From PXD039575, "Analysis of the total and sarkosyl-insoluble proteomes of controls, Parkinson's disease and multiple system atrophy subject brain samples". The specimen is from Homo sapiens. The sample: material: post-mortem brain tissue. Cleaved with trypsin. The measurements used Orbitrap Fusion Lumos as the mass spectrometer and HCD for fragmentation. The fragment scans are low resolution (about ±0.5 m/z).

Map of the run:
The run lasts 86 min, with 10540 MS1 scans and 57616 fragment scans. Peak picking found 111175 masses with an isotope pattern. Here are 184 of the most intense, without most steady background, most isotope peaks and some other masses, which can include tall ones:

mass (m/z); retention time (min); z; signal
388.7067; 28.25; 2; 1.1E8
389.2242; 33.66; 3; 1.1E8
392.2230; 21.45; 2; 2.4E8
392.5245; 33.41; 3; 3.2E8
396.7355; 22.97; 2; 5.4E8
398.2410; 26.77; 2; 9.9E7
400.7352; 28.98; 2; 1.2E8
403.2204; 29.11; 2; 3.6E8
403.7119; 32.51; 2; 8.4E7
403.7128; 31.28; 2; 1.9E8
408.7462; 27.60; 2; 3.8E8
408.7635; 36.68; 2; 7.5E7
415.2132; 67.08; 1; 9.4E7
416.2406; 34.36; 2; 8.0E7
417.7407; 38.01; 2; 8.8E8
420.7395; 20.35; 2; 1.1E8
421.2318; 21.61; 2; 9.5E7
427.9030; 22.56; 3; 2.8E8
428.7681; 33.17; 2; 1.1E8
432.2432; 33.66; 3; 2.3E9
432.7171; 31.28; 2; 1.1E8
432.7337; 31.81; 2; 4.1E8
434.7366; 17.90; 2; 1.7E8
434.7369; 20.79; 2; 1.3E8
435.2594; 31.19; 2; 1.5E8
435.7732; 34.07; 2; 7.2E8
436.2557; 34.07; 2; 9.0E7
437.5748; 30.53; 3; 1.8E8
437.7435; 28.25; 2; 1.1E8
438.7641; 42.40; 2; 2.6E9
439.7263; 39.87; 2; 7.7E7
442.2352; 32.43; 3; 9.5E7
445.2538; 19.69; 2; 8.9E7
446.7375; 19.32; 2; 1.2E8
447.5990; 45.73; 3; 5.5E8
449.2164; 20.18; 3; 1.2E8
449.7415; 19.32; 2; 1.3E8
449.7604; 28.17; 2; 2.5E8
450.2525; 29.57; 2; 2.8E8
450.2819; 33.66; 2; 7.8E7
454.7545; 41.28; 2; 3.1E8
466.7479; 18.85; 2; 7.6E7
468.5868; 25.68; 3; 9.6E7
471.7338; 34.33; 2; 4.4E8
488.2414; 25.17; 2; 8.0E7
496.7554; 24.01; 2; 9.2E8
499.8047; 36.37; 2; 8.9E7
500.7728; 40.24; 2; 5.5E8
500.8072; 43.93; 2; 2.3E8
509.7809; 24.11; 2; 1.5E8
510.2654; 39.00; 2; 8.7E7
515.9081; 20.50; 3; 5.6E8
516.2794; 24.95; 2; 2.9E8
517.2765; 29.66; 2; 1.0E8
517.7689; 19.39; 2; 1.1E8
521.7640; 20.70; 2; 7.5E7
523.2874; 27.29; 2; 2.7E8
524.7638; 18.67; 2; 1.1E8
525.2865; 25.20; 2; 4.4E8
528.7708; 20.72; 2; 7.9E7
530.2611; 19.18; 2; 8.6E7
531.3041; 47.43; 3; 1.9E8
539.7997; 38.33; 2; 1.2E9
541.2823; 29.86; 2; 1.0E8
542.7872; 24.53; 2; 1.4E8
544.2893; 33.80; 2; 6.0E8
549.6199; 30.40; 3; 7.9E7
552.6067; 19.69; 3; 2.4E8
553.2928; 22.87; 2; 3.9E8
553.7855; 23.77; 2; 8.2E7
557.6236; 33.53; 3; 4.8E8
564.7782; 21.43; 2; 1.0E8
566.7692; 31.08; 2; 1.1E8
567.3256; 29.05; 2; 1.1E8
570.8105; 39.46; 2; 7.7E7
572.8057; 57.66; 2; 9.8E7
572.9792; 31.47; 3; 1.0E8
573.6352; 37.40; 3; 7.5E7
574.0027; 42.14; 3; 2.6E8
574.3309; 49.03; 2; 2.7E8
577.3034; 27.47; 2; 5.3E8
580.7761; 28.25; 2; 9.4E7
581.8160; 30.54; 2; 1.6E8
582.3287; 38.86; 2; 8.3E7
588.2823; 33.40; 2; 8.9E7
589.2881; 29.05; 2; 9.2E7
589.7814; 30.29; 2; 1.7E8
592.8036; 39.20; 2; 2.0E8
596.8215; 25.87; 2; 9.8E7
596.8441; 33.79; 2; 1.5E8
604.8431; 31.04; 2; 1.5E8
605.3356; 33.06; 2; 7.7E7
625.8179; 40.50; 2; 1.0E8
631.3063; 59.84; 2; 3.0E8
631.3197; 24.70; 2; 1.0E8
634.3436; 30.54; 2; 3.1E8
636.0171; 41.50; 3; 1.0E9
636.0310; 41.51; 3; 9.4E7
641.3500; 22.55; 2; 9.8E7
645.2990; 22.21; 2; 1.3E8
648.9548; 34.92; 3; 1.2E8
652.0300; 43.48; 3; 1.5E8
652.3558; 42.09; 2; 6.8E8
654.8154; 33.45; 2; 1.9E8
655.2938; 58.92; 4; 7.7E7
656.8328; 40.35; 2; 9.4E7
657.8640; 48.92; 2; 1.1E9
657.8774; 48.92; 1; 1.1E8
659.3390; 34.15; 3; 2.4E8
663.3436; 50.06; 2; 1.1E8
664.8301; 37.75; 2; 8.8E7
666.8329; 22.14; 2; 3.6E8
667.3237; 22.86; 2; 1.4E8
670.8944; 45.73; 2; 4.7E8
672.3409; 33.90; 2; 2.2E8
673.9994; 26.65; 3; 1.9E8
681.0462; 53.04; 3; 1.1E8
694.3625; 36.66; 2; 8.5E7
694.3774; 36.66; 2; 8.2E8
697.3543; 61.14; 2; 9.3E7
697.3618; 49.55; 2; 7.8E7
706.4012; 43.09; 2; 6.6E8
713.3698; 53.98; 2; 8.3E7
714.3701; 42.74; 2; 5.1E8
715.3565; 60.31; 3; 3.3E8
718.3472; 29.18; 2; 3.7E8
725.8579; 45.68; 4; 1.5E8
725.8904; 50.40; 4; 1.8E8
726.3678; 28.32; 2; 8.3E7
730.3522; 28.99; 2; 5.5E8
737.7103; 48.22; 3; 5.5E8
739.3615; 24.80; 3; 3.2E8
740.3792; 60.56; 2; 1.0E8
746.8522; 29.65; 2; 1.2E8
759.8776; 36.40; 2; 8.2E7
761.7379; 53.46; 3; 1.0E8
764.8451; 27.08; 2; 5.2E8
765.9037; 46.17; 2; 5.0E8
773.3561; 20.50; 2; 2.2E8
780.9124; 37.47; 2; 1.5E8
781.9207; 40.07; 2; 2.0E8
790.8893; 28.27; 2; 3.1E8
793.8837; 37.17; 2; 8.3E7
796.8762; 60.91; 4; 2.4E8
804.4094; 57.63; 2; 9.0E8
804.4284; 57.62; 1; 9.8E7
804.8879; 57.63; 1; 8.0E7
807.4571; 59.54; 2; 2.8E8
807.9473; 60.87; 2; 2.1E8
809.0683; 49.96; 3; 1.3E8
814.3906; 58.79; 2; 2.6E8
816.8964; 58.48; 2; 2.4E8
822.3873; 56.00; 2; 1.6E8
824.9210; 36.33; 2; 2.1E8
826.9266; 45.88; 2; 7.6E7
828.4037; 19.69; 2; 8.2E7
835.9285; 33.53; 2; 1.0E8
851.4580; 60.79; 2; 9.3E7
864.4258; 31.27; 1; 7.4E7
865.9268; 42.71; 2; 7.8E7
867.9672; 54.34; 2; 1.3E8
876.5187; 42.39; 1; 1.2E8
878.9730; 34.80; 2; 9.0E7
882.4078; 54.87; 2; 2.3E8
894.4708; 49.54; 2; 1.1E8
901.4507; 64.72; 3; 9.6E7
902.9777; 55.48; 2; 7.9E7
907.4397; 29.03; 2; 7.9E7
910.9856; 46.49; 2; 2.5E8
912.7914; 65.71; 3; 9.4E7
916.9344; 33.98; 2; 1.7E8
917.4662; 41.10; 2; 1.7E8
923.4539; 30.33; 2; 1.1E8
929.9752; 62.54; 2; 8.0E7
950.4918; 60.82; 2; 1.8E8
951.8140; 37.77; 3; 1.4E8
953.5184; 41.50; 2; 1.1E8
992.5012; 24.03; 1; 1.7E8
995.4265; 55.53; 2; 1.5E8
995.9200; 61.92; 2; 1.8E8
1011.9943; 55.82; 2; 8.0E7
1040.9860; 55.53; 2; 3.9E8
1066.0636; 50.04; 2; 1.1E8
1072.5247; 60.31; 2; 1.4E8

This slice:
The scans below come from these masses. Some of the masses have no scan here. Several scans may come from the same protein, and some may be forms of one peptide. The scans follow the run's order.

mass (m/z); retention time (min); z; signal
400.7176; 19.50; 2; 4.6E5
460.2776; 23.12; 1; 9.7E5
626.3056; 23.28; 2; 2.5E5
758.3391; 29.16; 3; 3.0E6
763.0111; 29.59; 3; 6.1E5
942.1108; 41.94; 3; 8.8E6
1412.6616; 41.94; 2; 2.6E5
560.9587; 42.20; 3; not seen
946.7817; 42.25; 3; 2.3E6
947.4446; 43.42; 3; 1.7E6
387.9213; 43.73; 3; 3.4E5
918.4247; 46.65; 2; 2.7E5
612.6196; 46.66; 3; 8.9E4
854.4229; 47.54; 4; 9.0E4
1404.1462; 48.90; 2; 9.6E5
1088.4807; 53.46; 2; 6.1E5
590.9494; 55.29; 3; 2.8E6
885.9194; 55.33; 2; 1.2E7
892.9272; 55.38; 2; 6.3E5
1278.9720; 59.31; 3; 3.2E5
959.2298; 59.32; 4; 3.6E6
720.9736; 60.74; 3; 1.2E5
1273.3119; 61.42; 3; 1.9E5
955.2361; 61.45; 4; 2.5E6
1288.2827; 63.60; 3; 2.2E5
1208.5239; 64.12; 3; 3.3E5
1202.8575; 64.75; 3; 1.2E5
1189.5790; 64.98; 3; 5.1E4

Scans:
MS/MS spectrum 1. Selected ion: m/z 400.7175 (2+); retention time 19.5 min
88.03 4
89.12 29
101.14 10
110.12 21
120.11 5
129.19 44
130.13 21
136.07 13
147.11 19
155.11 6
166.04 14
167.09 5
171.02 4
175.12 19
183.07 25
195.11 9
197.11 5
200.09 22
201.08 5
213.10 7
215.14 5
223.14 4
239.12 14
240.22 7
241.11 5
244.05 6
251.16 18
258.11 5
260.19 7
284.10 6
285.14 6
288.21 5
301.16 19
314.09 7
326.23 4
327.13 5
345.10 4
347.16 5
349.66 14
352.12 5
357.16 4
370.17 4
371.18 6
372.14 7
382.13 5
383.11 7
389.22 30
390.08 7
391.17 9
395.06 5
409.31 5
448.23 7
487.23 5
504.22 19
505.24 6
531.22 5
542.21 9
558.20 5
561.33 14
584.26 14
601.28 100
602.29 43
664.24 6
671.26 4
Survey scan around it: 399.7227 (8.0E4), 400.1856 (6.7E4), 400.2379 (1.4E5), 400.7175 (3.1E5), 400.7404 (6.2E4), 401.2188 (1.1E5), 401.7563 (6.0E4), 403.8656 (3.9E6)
What it could be: {"AQPDTLR": "fairly high, 90%", "KANPQDK": "very low, 10%"}
More than one sequence is compatible with the scan.
Labelled peaks (first sequence): y1 175.12 | b2-NH3 183.07 | b2 200.09 | y2 288.21 | y5++ 301.16 | y3-H2O 371.18 | y3 389.22 | y3 13C 390.08 | b4-NH3 395.06 | y4-NH3 487.23 | y4 504.22 | y4 13C 505.24 | y5-NH3 584.26 | y5 601.28 | y5 13C 602.29

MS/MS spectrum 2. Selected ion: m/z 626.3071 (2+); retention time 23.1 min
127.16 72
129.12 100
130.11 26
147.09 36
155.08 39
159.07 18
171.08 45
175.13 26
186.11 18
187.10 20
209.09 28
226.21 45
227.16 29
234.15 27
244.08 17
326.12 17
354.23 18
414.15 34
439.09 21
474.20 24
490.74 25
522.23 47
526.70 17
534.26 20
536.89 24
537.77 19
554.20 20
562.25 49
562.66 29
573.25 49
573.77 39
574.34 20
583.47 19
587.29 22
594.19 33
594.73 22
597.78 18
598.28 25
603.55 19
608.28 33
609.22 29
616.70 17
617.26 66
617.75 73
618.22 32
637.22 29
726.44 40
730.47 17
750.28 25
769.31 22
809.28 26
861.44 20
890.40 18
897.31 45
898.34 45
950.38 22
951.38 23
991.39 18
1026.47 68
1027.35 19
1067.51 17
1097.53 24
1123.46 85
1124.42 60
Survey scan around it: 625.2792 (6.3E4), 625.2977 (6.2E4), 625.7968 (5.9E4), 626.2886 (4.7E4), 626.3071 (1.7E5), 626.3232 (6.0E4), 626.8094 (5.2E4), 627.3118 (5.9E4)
What it could be: {"KPEFIN[Deamidated]C[Carbamidomethyl]QSK": "high, 99%"}
Labelled peaks: y1-H2O 129.12 | y1 147.09 | b2-NH3 209.09 | b2 226.21 | y2 234.15 | a4 474.20 | y4 522.23 | y9++ 562.25 | a5 587.29 | b5-NH3 598.28 | parent-H2O++ 617.75 | y5 637.22 | b6 730.47 | y6 750.28 | b7 890.40 | y7 897.31 | y8 1026.47 | y8 13C 1027.35 | y9 1123.46 | y9 13C 1124.42

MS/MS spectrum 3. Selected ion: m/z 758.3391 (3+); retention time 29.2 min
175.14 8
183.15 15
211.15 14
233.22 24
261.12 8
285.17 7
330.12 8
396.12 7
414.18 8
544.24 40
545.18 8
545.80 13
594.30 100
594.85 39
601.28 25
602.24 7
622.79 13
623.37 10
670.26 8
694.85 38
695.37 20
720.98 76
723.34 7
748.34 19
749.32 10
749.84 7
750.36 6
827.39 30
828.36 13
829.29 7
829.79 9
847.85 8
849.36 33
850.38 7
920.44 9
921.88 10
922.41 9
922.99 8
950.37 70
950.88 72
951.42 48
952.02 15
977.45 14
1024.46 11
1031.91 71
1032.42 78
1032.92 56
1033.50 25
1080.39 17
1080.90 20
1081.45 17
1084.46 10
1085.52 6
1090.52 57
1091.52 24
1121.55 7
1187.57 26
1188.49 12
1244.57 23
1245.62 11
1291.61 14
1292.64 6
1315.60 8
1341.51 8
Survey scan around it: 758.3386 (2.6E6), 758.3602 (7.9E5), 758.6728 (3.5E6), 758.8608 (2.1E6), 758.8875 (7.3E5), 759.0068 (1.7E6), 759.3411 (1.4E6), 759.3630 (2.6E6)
What it could be: {"LPYGGQC[Carbamidomethyl]RPC[Carbamidomethyl]PC[Carbamidomethyl]PEGPGSQR": "high, 99%"}
Labelled peaks: y1 175.14 | a2 183.15 | b2 211.15 | y2-H2O 285.17 | y5 544.24 | y5 13C 545.18 | y6 601.28 | y6 13C 602.24 | y11++ 622.79 | y19+++ 720.98 | a7 748.34 | y13++ 749.84 | y8 827.39 | y8 13C 828.36 | y14++ 829.79 | y16++ 921.88 | y17++ 950.88 | y18++ 1032.42 | y19++ 1080.90 | y10 1084.46 | y10 13C 1085.52 | y11 1244.57 | y11 13C 1245.62 | y12 1341.51

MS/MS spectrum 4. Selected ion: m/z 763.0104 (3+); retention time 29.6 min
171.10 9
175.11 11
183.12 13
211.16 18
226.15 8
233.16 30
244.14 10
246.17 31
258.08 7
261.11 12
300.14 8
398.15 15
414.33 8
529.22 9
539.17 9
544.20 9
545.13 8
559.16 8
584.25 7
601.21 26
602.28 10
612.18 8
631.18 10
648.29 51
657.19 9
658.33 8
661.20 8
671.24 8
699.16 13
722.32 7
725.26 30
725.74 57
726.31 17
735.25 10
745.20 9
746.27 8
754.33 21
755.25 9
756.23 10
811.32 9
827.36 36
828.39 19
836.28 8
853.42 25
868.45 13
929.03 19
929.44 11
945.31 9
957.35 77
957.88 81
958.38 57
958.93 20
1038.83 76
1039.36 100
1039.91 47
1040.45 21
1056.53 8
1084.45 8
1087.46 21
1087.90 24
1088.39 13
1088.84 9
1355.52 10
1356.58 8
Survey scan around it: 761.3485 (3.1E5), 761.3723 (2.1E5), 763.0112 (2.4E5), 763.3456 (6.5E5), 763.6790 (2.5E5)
Against scan 3, this peptide measures about 14.01 Da heavier. Recurring here: that scan's b2, y1, y5, y6, y8 and y10. Moved by the same mass, divided by the ion's charge: that scan's y12 to 1355.52, y16++ to 929.03, y17++ to 957.88, y18++ to 1039.36, y19++ to 1087.90.
What it could be: {"LPYGGQC[Carbamidomethyl]RPC[Propionamide]PC[Carbamidomethyl]PEGPGSQR": "medium, 70%"}
Labelled peaks: y1 175.11 | a2 183.12 | b2 211.16 | y8++ 414.33 | y5 544.20 | y6-NH3 584.25 | y6 601.21 | y19+++ 725.74 | y13++ 756.23 | y8 827.36 | y8 13C 828.39 | y14++ 836.28 | y16++ 929.03 | y17++ 957.88 | y18++ 1039.36 | y10 1084.45 | y19++ 1087.90 | y12 1355.52 | y12 13C 1356.58

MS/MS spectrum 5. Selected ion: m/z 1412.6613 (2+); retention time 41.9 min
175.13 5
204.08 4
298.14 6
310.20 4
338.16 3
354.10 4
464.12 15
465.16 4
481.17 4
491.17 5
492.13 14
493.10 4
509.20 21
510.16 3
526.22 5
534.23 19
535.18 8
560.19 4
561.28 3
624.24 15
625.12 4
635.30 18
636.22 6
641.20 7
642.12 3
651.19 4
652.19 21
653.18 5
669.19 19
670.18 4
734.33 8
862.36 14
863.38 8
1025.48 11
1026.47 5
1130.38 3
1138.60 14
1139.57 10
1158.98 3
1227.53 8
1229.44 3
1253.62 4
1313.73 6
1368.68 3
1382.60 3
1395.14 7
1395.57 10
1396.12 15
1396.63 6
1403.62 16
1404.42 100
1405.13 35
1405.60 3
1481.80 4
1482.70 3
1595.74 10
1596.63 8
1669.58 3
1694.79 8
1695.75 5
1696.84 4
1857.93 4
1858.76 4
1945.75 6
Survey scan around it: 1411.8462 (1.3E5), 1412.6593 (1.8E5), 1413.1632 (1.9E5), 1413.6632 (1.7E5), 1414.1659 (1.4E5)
What it could be: {"QATAHC[Carbamidomethyl]PNSYVNNNDIYQVTPVYR": "high, 99%"}
Labelled peaks: y1 175.13 | y2 338.16 | b4-H2O 354.10 | a5 481.17 | b5-H2O 491.17 | b5-NH3 492.13 | b5-NH3 13C 493.10 | b5 509.20 | b5 13C 510.16 | y4 534.23 | y4 13C 535.18 | y5 635.30 | y5 13C 636.22 | a6 641.20 | b6-H2O 651.19 | b6-NH3 652.19 | b6-NH3 13C 653.18 | b6 669.19 | b6 13C 670.18 | y6 734.33 | y7 or b8-H2O 862.36 | y8 1025.48 | y8 13C 1026.47 | b10 1130.38 | y9 1138.60 | y9 13C 1139.57 | b11 1229.44 | y10 1253.62 | parent-H2O++ 1403.62 | parent-NH3++ 1404.42 | y12 1481.80 | y12 13C 1482.70 | y13 1595.74 | y13 13C 1596.63 | b15-NH3 1669.58 | y14 1694.79 | y14 13C 1695.75 | y15 1857.93 | y15 13C 1858.76 | b17-NH3 1945.75

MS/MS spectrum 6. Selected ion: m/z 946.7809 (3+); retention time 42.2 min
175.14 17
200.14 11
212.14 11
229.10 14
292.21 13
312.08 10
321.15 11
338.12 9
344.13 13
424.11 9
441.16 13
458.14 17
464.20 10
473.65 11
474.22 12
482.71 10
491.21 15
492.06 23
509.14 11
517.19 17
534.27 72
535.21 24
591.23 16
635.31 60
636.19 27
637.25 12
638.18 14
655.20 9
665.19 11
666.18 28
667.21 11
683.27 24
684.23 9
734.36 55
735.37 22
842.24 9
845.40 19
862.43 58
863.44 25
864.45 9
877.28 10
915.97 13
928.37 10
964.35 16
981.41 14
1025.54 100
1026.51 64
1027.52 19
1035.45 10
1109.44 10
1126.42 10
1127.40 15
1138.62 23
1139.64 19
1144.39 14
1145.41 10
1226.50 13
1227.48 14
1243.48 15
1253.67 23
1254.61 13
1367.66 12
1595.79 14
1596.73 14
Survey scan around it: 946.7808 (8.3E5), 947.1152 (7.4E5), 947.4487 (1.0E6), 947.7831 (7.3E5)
Compared with scan 5, this peptide measures about 14.01 Da heavier. Recurring here: that scan's y2, y4, y5, y6, y8, y9, y10 and y13. Moved by the same mass: that scan's b6 to 683.27, b10 to 1144.39, b11 to 1243.48.
What it could be: {"QATAHC[Propionamide]PNSYVNNNDIYQVTPVYR": "fairly high, 90%"}
Labelled peaks: y1 175.14 | b2 200.14 | y2-NH3 321.15 | y2 338.12 | a4 344.13 | b5-H2O or b9++ 491.21 | b5 509.14 | y4 534.27 | y4 13C 535.21 | y5 635.31 | y5 13C 636.19 | b6-H2O 665.19 | b6-NH3 666.18 | b6-NH3 13C 667.21 | b6 683.27 | b6 13C 684.23 | y6 734.36 | y6 13C 735.37 | y7-NH3 845.40 | y7 862.43 | y7 13C 863.44 | b8-NH3 877.28 | b9-NH3 964.35 | b9 981.41 | y8 1025.54 | y8 13C 1026.51 | b10-H2O 1126.42 | b10-NH3 1127.40 | y9 1138.62 | y9 13C 1139.64 | b10 1144.39 | b10 13C 1145.41 | b11-NH3 1226.50 | b11 1243.48 | y10 1253.67 | y10 13C 1254.61 | y11 1367.66 | y13 1595.79 | y13 13C 1596.73

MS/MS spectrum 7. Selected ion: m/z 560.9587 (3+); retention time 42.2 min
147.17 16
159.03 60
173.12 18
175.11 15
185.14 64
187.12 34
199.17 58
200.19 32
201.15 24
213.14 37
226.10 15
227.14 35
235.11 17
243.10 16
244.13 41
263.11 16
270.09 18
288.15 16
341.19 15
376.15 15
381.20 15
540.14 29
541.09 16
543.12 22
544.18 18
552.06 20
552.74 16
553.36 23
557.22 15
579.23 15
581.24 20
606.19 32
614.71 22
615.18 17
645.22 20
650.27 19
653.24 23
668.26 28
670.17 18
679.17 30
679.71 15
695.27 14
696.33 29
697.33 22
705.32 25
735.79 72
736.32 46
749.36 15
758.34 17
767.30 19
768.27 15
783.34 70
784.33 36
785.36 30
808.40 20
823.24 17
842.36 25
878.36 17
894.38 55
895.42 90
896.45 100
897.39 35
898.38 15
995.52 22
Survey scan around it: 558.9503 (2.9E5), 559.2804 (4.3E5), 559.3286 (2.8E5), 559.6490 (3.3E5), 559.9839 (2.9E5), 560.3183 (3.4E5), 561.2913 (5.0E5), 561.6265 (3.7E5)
What it could be: {"DATAAQQVLSDSLHPK": "high, 99%"}
Labelled peaks: y1 147.17 | a2 159.03 | b2 187.12 | y2-H2O 226.10 | y2-NH3 227.14 | y2 244.13 | b3-H2O 270.09 | b3 288.15 | y3 381.20 | y5 581.24 | b7-H2O 668.26 | y6 696.33 | b8-H2O 767.30 | y7 783.34 | y7 13C 784.33 | y8 896.45 | y8 13C 897.39 | y9 995.52

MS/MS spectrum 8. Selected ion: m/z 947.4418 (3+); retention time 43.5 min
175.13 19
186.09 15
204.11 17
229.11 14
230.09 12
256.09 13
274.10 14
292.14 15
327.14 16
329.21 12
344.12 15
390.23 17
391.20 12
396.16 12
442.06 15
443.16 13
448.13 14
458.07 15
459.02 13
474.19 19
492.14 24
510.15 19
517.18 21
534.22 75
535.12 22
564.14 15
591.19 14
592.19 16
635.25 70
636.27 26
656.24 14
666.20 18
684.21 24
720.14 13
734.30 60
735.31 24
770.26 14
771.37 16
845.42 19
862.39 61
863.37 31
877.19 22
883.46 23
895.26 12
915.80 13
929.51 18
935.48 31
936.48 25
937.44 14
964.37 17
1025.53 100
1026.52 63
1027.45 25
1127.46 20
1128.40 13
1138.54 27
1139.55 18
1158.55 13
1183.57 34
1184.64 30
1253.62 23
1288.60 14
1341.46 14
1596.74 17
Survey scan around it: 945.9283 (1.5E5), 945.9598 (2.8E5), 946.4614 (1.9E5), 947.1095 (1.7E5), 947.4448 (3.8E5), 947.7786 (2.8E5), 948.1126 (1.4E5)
What it could be: {"QATAHC[Carbamidomethyl]P[Oxidation]NSYVNNNDIYQVTPVYR": "very low, 35%", "QATAH[Oxidation]C[Carbamidomethyl]PNSYVNNNDIYQVTPVYR": "very low, 30%"}
These differ only in where the modification sits.
Labelled peaks (first sequence): y1 175.13 | a4 344.12 | b5-NH3 or b9++ 492.14 | y4-NH3 517.18 | y4 534.22 | y4 13C 535.12 | y5 635.25 | y5 13C 636.27 | y6 734.30 | y6 13C 735.31 | y7-NH3 845.42 | y7 862.39 | y7 13C 863.37 | y15++ 929.51 | y8 1025.53 | y8 13C 1026.52 | y9 1138.54 | y9 13C 1139.55 | y10 1253.62 | b12-H2O 1341.46

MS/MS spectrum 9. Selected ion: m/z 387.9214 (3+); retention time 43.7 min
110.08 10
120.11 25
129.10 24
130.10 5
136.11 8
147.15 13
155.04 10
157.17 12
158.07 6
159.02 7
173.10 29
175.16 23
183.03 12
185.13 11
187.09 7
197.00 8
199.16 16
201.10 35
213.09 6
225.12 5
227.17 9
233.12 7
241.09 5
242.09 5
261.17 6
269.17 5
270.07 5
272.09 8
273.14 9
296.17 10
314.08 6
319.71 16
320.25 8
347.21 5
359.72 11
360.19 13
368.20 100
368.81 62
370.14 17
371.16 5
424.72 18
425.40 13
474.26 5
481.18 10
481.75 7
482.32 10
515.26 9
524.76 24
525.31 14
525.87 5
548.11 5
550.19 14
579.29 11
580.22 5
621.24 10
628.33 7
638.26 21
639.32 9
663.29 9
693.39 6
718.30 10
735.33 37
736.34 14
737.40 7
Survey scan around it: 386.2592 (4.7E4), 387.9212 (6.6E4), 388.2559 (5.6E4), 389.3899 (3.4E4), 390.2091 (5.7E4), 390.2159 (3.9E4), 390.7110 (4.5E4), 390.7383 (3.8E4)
What it could be: {"LSILPPLRPR": "high, 99%"}
Labelled peaks: y1-H2O 157.17 | a2 173.10 | y1 175.16 | b2-H2O 183.03 | b2 201.10 | y2 272.09 | b3-H2O 296.17 | b3 314.08 | y5++ 319.71 | y6++ or b7++ 368.20 | y7++ 424.72 | y8++ 481.18 | y9++ 524.76 | b6 621.24 | y5 638.26 | y5 13C 639.32 | y6 735.33 | y6 13C 736.34

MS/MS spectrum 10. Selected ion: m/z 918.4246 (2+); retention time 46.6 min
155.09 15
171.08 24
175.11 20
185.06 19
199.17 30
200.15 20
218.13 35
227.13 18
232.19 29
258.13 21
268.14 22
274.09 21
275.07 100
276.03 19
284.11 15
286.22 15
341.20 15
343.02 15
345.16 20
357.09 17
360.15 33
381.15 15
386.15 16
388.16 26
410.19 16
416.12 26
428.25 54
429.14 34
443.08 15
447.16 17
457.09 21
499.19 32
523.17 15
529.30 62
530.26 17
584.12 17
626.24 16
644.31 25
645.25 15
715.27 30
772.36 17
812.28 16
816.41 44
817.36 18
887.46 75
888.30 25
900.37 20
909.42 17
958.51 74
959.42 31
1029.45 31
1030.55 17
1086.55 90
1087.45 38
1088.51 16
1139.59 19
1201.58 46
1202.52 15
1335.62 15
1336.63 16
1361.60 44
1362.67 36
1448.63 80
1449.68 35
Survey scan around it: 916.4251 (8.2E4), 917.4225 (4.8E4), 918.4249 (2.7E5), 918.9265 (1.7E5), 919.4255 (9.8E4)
What it could be: {"C[Carbamidomethyl]GGLSC[Carbamidomethyl]N[Deamidated]GAAATADLALGR": "fairly high, 90%"}
Labelled peaks: y1 175.11 | b2 218.13 | y2 232.19 | b3 275.07 | y3 345.16 | a4 360.15 | b4 388.16 | y4 416.12 | a5 447.16 | b5-H2O 457.09 | y5 529.30 | y5 13C 530.26 | y6-H2O 626.24 | y6 644.31 | y7 715.27 | y16-H2O++ 772.36 | y8 816.41 | y8 13C 817.36 | y9 887.46 | y9 13C 888.30 | parent-H2O++ 909.42 | y10 958.51 | y10 13C 959.42 | y11 1029.45 | y11 13C 1030.55 | y12 1086.55 | y12 13C 1087.45 | y13 1201.58 | y13 13C 1202.52 | y14 1361.60 | y14 13C 1362.67 | y15 1448.63 | y15 13C 1449.68

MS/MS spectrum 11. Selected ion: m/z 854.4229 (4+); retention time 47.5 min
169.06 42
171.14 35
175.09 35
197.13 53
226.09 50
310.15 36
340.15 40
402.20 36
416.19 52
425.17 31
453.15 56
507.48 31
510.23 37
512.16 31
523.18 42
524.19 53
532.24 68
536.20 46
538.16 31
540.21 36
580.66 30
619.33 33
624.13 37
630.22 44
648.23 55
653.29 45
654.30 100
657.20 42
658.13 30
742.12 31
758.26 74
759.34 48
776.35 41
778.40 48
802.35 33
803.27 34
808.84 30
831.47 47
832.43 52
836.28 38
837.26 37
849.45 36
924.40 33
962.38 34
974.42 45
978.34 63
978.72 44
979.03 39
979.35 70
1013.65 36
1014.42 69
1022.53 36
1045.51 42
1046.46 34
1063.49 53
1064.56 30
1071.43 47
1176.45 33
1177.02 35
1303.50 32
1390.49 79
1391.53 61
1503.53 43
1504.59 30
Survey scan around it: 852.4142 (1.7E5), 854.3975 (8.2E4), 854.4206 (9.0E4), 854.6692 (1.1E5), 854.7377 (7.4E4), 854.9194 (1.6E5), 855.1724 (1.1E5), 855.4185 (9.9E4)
What it could be: {"VSIHSLGHMTPVLSPQNLLSC[Propionamide]DTHQQQGC[Carbamidomethyl]R": "medium, 75%"}
Labelled peaks: b2-H2O 169.06 | y1 175.09 | b8++ 416.19 | b5 524.19 | b10++ 532.24 | b6-H2O 619.33 | y5-H2O or b12++ 630.22 | y5 648.23 | y6-H2O 758.26 | y6 776.35 | b8 831.47 | b9 962.38 | y16++ 978.34 | y8 1014.42 | b10-H2O 1045.51 | b10-H2O 13C 1046.46 | b10 1063.49 | b10 13C 1064.56 | y20++ 1177.02 | y10 1303.50 | y11 1390.49 | y11 13C 1391.53 | y12 1503.53 | y12 13C 1504.59

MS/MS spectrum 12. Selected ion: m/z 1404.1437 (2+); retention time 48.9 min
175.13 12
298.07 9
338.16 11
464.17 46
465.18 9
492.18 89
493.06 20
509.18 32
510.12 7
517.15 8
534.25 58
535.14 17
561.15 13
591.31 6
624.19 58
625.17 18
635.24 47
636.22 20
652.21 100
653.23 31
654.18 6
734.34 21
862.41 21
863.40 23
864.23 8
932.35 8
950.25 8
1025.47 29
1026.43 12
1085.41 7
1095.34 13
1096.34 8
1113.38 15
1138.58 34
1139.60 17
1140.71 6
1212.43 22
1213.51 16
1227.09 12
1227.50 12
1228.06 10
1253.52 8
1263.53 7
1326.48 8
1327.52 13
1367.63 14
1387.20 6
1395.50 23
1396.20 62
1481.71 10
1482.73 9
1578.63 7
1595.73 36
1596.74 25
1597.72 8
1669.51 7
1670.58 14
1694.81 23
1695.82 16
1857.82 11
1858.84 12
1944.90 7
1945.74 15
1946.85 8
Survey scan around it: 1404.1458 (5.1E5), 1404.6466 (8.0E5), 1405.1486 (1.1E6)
Compared with scan 5, this peptide measures about 17.04 Da lighter. The peaks in common include that scan's y6, y8, y9, y10, y12, y13, y14 and y15. Shifted by that mass: scan 5's b5 to 492.18, b6 to 652.21, b10 to 1113.38, b11 to 1212.43.
What it could be: {"[Gln->pyro-Glu]-QATAHC[Carbamidomethyl]PNSYVNNNDIYQVTPVYR": "high, 99%"}
Labelled peaks: y1 175.13 | y2 338.16 | a5 464.17 | b5 492.18 | b5 13C 493.06 | y4-NH3 517.15 | y4 534.25 | y4 13C 535.14 | a6 624.19 | y5 635.24 | y5 13C 636.22 | b6 652.21 | b6 13C 653.23 | y6 734.34 | y7 862.41 | b8 863.40 | b8 13C 864.23 | b9-H2O 932.35 | b9 950.25 | y8 1025.47 | y8 13C 1026.43 | a10 1085.41 | b10-H2O 1095.34 | b10 1113.38 | y9 1138.58 | y9 13C 1139.60 | b11 1212.43 | b11 13C 1213.51 | y20++ 1227.50 | y10 1253.52 | b12 1326.48 | y11 1367.63 | y12 1481.71 | y12 13C 1482.73 | y13-NH3 1578.63 | y13 1595.73 | y13 13C 1596.74 | b15 1669.51 | y14 1694.81 | y14 13C 1695.82 | y15 1857.82 | y15 13C 1858.84 | y16 1944.90 | b17 1945.74 | b17 13C 1946.85

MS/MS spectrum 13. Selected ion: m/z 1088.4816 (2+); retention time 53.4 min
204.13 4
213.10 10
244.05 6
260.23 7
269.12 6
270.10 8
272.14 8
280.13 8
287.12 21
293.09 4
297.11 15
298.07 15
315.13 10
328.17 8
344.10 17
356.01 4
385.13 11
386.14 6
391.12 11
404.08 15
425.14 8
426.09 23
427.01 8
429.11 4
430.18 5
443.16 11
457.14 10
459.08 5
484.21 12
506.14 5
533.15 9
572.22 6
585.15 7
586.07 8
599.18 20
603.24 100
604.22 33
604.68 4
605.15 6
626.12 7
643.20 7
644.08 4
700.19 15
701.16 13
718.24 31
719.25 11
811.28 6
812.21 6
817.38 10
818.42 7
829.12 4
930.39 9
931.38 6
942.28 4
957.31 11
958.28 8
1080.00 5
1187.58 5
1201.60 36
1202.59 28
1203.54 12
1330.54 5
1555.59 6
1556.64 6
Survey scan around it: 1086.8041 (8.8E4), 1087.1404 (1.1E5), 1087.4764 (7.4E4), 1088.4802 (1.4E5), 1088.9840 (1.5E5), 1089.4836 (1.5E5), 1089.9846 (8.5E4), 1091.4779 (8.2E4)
What it could be: {"QWQC[Carbamidomethyl]DQEPC[Propionamide]LVDPDMIK": "medium, 70%"}
Labelled peaks: y2 260.23 | a2 287.12 | b2-H2O 297.11 | b2-NH3 298.07 | b2 315.13 | y3 391.12 | b3-H2O 425.14 | b3-NH3 426.09 | b3-NH3 13C 427.01 | b3 443.16 | y4 506.14 | b4-H2O 585.15 | y5 or b4 603.24 | b5-H2O 700.19 | b5 or y6 718.24 | y7 817.38 | b6-NH3 829.12 | y8 930.39 | b7-H2O 957.31 | y10 1201.60 | y10 13C 1202.59 | y11 1330.54

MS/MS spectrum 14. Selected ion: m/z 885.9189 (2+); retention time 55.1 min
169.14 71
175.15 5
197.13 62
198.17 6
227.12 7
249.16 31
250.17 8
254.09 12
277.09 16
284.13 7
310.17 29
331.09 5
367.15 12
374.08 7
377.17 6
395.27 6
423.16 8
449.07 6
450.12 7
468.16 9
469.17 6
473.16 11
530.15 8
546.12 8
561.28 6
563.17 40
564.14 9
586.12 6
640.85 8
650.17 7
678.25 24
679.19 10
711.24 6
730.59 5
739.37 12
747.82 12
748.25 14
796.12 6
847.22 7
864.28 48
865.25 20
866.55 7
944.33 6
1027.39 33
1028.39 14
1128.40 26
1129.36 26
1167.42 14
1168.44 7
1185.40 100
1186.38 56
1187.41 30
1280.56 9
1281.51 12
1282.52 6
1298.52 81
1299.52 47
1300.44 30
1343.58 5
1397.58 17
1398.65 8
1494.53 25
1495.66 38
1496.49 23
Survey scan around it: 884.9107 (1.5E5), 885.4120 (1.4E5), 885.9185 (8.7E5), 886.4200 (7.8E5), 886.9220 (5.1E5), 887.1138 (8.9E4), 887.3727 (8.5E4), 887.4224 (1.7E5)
What it could be: {"IYPVLGTYWDNC[Carbamidomethyl]NR": "high, 99%"}
Labelled peaks: y1 175.15 | a2 249.16 | b2 277.09 | b3 374.08 | y3 449.07 | b4 473.16 | y4-NH3 546.12 | y4 563.17 | y4 13C 564.14 | y10-H2O++ 640.85 | y5 678.25 | y5 13C 679.19 | y12++ 748.25 | y6-NH3 847.22 | y6 864.28 | y6 13C 865.25 | y7 1027.39 | y7 13C 1028.39 | y8 1128.40 | y9-H2O 1167.42 | y9 1185.40 | y9 13C 1186.38 | y10-H2O 1280.56 | y10-NH3 1281.51 | y10-NH3 13C 1282.52 | y10 1298.52 | y10 13C 1299.52 | y11 1397.58 | y11 13C 1398.65 | y12 1494.53

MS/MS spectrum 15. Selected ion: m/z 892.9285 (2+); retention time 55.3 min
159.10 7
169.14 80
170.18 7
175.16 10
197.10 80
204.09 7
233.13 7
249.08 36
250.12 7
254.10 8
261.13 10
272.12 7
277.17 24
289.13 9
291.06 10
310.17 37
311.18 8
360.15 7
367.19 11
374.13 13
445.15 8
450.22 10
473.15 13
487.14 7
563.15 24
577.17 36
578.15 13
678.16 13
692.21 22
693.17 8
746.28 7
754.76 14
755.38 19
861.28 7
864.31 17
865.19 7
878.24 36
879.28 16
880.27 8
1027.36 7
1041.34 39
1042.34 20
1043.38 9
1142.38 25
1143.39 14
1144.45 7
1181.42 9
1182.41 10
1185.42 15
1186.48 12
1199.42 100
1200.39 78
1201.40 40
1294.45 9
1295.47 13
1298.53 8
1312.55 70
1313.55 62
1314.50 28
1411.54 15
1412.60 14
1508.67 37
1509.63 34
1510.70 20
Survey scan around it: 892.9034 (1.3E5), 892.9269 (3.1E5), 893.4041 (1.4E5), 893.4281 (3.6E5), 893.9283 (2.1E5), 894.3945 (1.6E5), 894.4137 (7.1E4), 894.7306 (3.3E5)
Compared with scan 14, the neutral mass is about 14.02 Da heavier. The peaks in common include scan 14's b2, b3, b4 and y1. Shifted by that mass: scan 14's y4 to 577.17, y5 to 692.21, y6 to 878.24, y7 to 1041.34, y8 to 1142.38.
What it could be: {"IYPVLGTYWDNC[Propionamide]NR": "medium, 75%"}
Labelled peaks: immonium W 159.10 | y1 175.16 | a2 249.08 | y2-NH3 272.12 | b2 277.17 | y2 289.13 | b3 374.13 | y3-H2O or a4 445.15 | b4 473.15 | y4 577.17 | y4 13C 578.15 | y5 692.21 | y5 13C 693.17 | y12++ 754.76 | y6-NH3 861.28 | y6 878.24 | y6 13C 879.28 | y7 1041.34 | y7 13C 1042.34 | y8 1142.38 | y8 13C 1143.39 | y9-H2O 1181.42 | y9-NH3 1182.41 | y9 1199.42 | y9 13C 1200.39 | y10-H2O 1294.45 | y10-NH3 1295.47 | y10 1312.55 | y10 13C 1313.55 | y11 1411.54 | y11 13C 1412.60 | y12 1508.67 | y12 13C 1509.63

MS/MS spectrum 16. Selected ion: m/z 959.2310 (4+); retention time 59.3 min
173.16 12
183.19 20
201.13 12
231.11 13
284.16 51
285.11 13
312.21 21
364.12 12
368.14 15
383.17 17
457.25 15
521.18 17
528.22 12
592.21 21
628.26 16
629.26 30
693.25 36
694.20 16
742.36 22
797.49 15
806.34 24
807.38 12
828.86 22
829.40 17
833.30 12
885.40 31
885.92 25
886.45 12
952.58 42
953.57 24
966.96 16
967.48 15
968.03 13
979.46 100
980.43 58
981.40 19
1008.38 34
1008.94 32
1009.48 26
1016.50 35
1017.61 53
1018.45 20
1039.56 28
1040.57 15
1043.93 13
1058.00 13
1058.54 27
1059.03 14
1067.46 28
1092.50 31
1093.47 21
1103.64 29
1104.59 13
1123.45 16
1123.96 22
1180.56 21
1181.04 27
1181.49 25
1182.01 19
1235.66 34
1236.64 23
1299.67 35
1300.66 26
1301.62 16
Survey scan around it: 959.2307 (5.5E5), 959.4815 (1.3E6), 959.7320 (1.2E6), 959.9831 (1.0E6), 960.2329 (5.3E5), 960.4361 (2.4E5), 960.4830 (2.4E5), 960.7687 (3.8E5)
What it could be: none found

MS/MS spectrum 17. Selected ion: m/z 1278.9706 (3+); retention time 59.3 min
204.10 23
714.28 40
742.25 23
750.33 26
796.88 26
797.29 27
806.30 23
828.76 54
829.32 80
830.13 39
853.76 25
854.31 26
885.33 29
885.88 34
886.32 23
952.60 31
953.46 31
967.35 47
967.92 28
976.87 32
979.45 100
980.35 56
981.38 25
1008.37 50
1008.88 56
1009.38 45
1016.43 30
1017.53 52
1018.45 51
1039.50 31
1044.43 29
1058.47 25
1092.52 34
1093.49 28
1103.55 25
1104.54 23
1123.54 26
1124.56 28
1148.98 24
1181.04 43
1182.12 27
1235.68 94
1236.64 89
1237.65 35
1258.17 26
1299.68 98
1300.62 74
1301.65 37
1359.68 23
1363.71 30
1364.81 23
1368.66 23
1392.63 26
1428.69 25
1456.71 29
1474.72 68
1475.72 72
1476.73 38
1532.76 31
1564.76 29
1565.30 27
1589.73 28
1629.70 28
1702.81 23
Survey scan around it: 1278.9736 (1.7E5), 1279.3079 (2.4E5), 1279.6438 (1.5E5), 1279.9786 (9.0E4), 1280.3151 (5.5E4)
What it could be: {"LGTIRPSSSVMNM[Oxidation]HEIYTVLN[Deamidated]PGEVLPTAFEASEK": "fairly high, 85%"}
Labelled peaks: b15++ 829.32 | b16++ 885.88 | b17++ 967.35 | y9 979.45 | y9 13C 980.35 | b18++ 1017.53 | b19-NH3++ or b19-H2O++ 1058.47 | y10 1092.52 | y10 13C 1093.49 | b20++ 1123.54 | b21++ 1181.04 | b23++ 1258.17 | y13-H2O 1359.68 | b26++ 1428.69 | y14-H2O 1456.71 | y14 1474.72 | y14 13C 1475.72 | y15 1589.73 | y16 1702.81

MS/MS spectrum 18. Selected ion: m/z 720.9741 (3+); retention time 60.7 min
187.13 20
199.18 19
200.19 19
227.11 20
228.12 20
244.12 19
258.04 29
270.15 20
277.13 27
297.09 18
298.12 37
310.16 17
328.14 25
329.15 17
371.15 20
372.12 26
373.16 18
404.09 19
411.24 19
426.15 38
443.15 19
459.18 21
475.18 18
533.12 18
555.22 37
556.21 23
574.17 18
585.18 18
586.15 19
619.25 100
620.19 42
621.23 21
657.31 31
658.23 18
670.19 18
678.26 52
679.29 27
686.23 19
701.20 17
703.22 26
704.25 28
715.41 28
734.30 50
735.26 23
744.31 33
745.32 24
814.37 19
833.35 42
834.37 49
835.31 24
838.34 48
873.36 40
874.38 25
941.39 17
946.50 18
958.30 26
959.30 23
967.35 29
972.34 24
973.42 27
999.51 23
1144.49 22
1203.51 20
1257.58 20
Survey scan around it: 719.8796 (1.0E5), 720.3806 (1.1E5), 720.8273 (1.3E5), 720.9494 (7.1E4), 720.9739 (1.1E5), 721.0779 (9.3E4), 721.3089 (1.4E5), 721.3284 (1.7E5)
What it could be: {"[Gln->pyro-Glu]-QWQC[Carbamidomethyl]DQEPC[Carbamidomethyl]LVDPDM[Oxidation]IK": "high, 99%"}
Labelled peaks: a2 270.15 | b2 298.12 | y5++ 310.16 | b3 426.15 | b4 586.15 | y5 619.25 | y5 13C 620.19 | b5 701.20 | y6 734.30 | y6 13C 735.26 | y7 833.35 | y8 946.50 | b7 958.30 | y10 1203.51

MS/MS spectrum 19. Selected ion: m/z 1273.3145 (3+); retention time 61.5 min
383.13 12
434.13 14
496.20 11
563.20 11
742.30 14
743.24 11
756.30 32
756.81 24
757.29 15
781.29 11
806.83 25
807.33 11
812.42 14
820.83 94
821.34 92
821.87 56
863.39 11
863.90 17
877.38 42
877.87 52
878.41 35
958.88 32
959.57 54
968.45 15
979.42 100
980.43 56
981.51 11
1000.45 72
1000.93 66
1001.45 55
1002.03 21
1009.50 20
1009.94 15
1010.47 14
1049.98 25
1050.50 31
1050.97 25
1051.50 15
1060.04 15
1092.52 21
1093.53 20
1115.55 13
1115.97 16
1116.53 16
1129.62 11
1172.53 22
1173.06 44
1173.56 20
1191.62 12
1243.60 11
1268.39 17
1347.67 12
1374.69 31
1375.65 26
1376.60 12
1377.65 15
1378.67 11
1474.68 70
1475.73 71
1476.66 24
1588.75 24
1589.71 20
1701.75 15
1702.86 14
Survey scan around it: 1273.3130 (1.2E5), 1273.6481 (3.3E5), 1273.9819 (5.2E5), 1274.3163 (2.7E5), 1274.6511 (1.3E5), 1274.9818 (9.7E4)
Compared with scan 17, this peptide measures about 16.97 Da lighter. Shared peaks include scan 17's y9, y10 and y14. Shifted by that mass, divided by the ion's charge: that scan's b15++ to 820.83, b16++ to 877.87, b17++ to 958.88, b18++ to 1009.50.
What it could be: {"LGTIRPSSSVMNMHEIYTVLNPGEVLPTAFEASEK": "high, 99%"}
Labelled peaks: y4 434.13 | y5 563.20 | b14++ 756.30 | y7 781.29 | b8 812.42 | b15++ 820.83 | b16++ 877.87 | b17++ 958.88 | y9 979.42 | y9 13C 980.43 | b18-H2O++ 1000.45 | b18++ 1009.50 | b19-H2O++ 1049.98 | y10 1092.52 | b20++ 1115.97 | b11 1129.62 | b21++ 1173.06 | y11 1191.62 | b12 1243.60 | b13 1374.69 | b13 13C 1375.65 | y13 1377.65 | y13 13C 1378.67 | y14 1474.68 | y14 13C 1475.73 | y15 1588.75 | y15 13C 1589.71 | y16 1701.75 | y16 13C 1702.86

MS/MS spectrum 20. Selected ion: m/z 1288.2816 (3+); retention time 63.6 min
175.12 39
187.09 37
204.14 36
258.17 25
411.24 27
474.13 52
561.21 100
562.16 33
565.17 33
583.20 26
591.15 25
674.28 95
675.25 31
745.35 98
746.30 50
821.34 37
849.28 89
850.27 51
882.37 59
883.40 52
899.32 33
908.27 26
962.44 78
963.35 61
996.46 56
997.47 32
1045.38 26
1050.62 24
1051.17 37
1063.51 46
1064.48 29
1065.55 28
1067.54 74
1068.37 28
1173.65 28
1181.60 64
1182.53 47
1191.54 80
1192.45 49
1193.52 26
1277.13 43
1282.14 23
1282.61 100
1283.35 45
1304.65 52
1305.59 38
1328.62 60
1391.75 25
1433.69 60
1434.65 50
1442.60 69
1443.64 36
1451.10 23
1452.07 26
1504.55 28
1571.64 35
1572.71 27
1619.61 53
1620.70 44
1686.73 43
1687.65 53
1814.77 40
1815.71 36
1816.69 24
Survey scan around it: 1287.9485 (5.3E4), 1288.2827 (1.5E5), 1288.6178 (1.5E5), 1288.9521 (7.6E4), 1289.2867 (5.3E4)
What it could be: unassigned

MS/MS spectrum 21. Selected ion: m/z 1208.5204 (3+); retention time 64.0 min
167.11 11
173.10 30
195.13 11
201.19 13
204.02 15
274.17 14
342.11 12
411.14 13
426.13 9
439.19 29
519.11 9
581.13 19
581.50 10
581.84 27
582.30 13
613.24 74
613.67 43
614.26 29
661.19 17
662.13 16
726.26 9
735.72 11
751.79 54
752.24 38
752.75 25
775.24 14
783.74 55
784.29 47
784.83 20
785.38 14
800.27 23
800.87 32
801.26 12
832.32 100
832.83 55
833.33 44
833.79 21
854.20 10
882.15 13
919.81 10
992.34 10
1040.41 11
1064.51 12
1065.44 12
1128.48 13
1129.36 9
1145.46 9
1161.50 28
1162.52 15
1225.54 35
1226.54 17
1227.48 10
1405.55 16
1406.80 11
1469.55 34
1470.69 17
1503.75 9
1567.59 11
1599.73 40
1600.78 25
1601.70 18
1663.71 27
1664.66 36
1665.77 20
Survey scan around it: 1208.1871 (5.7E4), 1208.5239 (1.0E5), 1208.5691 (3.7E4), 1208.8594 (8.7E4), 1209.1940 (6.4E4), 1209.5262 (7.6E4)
What it could be: {"TVSDC[Carbamidomethyl]C[Carbamidomethyl]PDFWDFC[Carbamidomethyl]LGVPPPFPPIQ[Deamidated]GC[Carbamidomethyl]M[Oxidation]HGGR": "low, 50%", "TVSDC[Carbamidomethyl]C[Carbamidomethyl]PDFWDFC[Carbamidomethyl]LGVPPPFPPIQGC[Carbamidomethyl]M[Oxidation]HGGR via the M+1 peak": "very low, 20%"}
Either deamidation, or the instrument picked a heavier isotope.
Labelled peaks (first sequence): a2 173.10 | b2 201.19 | y4 426.13 | y11++ 613.67 | y14++ 784.29 | y15++ 832.83 | b9-H2O 1064.51 | y14 1567.59 | b27++ 1599.73 | y15 1664.66 | y15 13C 1665.77

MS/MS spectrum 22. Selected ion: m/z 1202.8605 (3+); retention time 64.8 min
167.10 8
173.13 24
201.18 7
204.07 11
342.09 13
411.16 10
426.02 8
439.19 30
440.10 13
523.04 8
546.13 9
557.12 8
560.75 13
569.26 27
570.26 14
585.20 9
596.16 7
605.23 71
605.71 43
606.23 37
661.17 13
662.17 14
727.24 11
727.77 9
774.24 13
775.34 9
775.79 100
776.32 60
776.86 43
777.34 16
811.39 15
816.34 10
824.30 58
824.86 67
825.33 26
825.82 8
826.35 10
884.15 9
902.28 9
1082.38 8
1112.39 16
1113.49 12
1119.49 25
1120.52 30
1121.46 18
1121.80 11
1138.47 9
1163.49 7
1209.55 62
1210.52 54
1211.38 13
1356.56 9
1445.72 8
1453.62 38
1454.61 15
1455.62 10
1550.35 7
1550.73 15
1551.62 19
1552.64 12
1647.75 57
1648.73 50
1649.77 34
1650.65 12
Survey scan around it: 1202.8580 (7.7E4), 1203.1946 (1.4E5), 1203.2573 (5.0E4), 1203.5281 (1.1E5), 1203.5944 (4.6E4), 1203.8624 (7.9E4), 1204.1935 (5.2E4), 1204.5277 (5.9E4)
What it could be: {"TVSDC[Carbamidomethyl]C[Carbamidomethyl]PDFWDFC[Carbamidomethyl]LGVPPPFPPIQGC[Carbamidomethyl]MHGGR": "fairly high, 90%"}
Labelled peaks: a2 173.13 | b2 201.18 | y4 426.02 | y5 or y10++ 557.12 | y11++ 605.23 | y13++ 727.24 | y7 774.24 | y14++ 775.79 | y15++ 824.86 | b9 1082.38 | y10 1112.39 | y10 13C 1113.49 | y11 1209.55 | y11 13C 1210.52 | y12 1356.56 | b25++ 1445.72 | y13 1453.62 | y13 13C 1454.61 | y14 1550.73 | y15 1647.75 | y15 13C 1648.73

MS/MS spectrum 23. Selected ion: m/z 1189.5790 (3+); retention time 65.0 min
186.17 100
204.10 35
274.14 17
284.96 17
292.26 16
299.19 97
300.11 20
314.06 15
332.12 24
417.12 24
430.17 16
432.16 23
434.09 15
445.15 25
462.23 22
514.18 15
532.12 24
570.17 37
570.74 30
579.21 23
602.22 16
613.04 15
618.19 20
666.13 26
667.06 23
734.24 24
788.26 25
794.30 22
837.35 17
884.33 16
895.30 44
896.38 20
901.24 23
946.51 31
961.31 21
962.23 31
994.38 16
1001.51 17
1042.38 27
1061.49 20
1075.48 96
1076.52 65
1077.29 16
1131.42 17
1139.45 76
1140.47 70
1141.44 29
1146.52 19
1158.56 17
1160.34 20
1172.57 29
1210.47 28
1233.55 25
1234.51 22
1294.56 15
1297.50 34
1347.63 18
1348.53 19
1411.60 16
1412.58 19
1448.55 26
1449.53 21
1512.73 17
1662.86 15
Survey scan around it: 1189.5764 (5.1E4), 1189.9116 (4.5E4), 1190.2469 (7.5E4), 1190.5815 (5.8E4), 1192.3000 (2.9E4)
What it could be: {"GQLYPFSLSSDVQVATFTLTNSAPM[Oxidation]TQSFQER": "fairly high, 90%"}
Labelled peaks: b2 186.17 | b3 299.19 | y3 432.16 | b4-NH3 445.15 | b4 462.23 | y9++ 570.17 | y4 579.21 | y5 666.13 | y6 794.30 | y7 895.30 | y7 13C 896.38 | y8 1042.38 | y9 1139.45 | y9 13C 1140.47 | y10 1210.47 | b12 1294.56 | y11 1297.50 | y12 1411.60 | y13 1512.73

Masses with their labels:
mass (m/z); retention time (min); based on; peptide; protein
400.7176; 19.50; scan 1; AQPDTLR; -
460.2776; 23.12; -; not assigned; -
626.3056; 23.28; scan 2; KPEFIN[Deamidated]C[Carbamidomethyl]QSK; STXBP6
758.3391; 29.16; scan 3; LPYGGQC[Carbamidomethyl]RPC[Carbamidomethyl]PC[Carbamidomethyl]PEGPGSQR; LAMB2
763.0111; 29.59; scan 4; LPYGGQC[Carbamidomethyl]RPC[Propionamide]PC[Carbamidomethyl]PEGPGSQR (uncertain); LAMB2, if the peptide is right
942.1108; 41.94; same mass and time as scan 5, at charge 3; QATAHC[Carbamidomethyl]PNSYVNNNDIYQVTPVYR; TINAGL1
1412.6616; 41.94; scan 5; QATAHC[Carbamidomethyl]PNSYVNNNDIYQVTPVYR; TINAGL1
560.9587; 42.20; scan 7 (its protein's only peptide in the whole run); DATAAQQVLSDSLHPK; ELMOD1 (rests on one peptide)
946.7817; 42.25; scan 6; QATAHC[Propionamide]PNSYVNNNDIYQVTPVYR; TINAGL1
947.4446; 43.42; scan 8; QATAHC[Carbamidomethyl]P[Oxidation]NSYVNNNDIYQVTPVYR (only a guess); TINAGL1, if the peptide is right
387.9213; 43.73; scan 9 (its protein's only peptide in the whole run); LSILPPLRPR; GPR62 (rests on one peptide)
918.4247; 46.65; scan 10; C[Carbamidomethyl]GGLSC[Carbamidomethyl]N[Deamidated]GAAATADLALGR; LAMB2
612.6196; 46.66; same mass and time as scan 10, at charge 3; C[Carbamidomethyl]GGLSC[Carbamidomethyl]N[Deamidated]GAAATADLALGR; LAMB2
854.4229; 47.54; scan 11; VSIHSLGHMTPVLSPQNLLSC[Propionamide]DTHQQQGC[Carbamidomethyl]R (uncertain); TINAGL1, if the peptide is right
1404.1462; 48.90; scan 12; [Gln->pyro-Glu]-QATAHC[Carbamidomethyl]PNSYVNNNDIYQVTPVYR; TINAGL1
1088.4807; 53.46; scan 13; QWQC[Carbamidomethyl]DQEPC[Propionamide]LVDPDMIK (uncertain); TINAGL1, if the peptide is right
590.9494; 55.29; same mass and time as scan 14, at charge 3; IYPVLGTYWDNC[Carbamidomethyl]NR; TINAGL1
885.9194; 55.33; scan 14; IYPVLGTYWDNC[Carbamidomethyl]NR; TINAGL1
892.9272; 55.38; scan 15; IYPVLGTYWDNC[Propionamide]NR (uncertain); TINAGL1, if the peptide is right
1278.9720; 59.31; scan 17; LGTIRPSSSVMNM[Oxidation]HEIYTVLN[Deamidated]PGEVLPTAFEASEK; TINAGL1
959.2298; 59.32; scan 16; not assigned; -
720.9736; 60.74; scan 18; [Gln->pyro-Glu]-QWQC[Carbamidomethyl]DQEPC[Carbamidomethyl]LVDPDM[Oxidation]IK; TINAGL1
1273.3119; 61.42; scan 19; LGTIRPSSSVMNMHEIYTVLNPGEVLPTAFEASEK; TINAGL1
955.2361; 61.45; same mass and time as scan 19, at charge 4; LGTIRPSSSVMNMHEIYTVLNPGEVLPTAFEASEK; TINAGL1
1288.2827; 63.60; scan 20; not assigned; -
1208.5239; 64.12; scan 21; TVSDC[Carbamidomethyl]C[Carbamidomethyl]PDFWDFC[Carbamidomethyl]LGVPPPFPPIQ[Deamidated]GC[Carbamidomethyl]M[Oxidation]HGGR (uncertain); TINAGL1, if the peptide is right
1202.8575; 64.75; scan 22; TVSDC[Carbamidomethyl]C[Carbamidomethyl]PDFWDFC[Carbamidomethyl]LGVPPPFPPIQGC[Carbamidomethyl]MHGGR; TINAGL1
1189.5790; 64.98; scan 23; GQLYPFSLSSDVQVATFTLTNSAPM[Oxidation]TQSFQER; ENDOD1

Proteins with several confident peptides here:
- Scans 3 and 10: 2 peptides of Laminin subunit beta-2 (LAMB2, P55268). These scans cover residues 918-937 and 1437-1455 of its 1798 residues. Scan 4 may belong here too.
- Scans 5, 6, 12, 14, 17, 18, 19 and 22: 5 peptides of Tubulointerstitial nephritis antigen-like (TINAGL1, Q9GZM7). These scans cover residues 80-124, 132-148, 178-212 and 322-345 of its 467 residues. Scans 8, 11, 13, 15 and 21 may belong here too.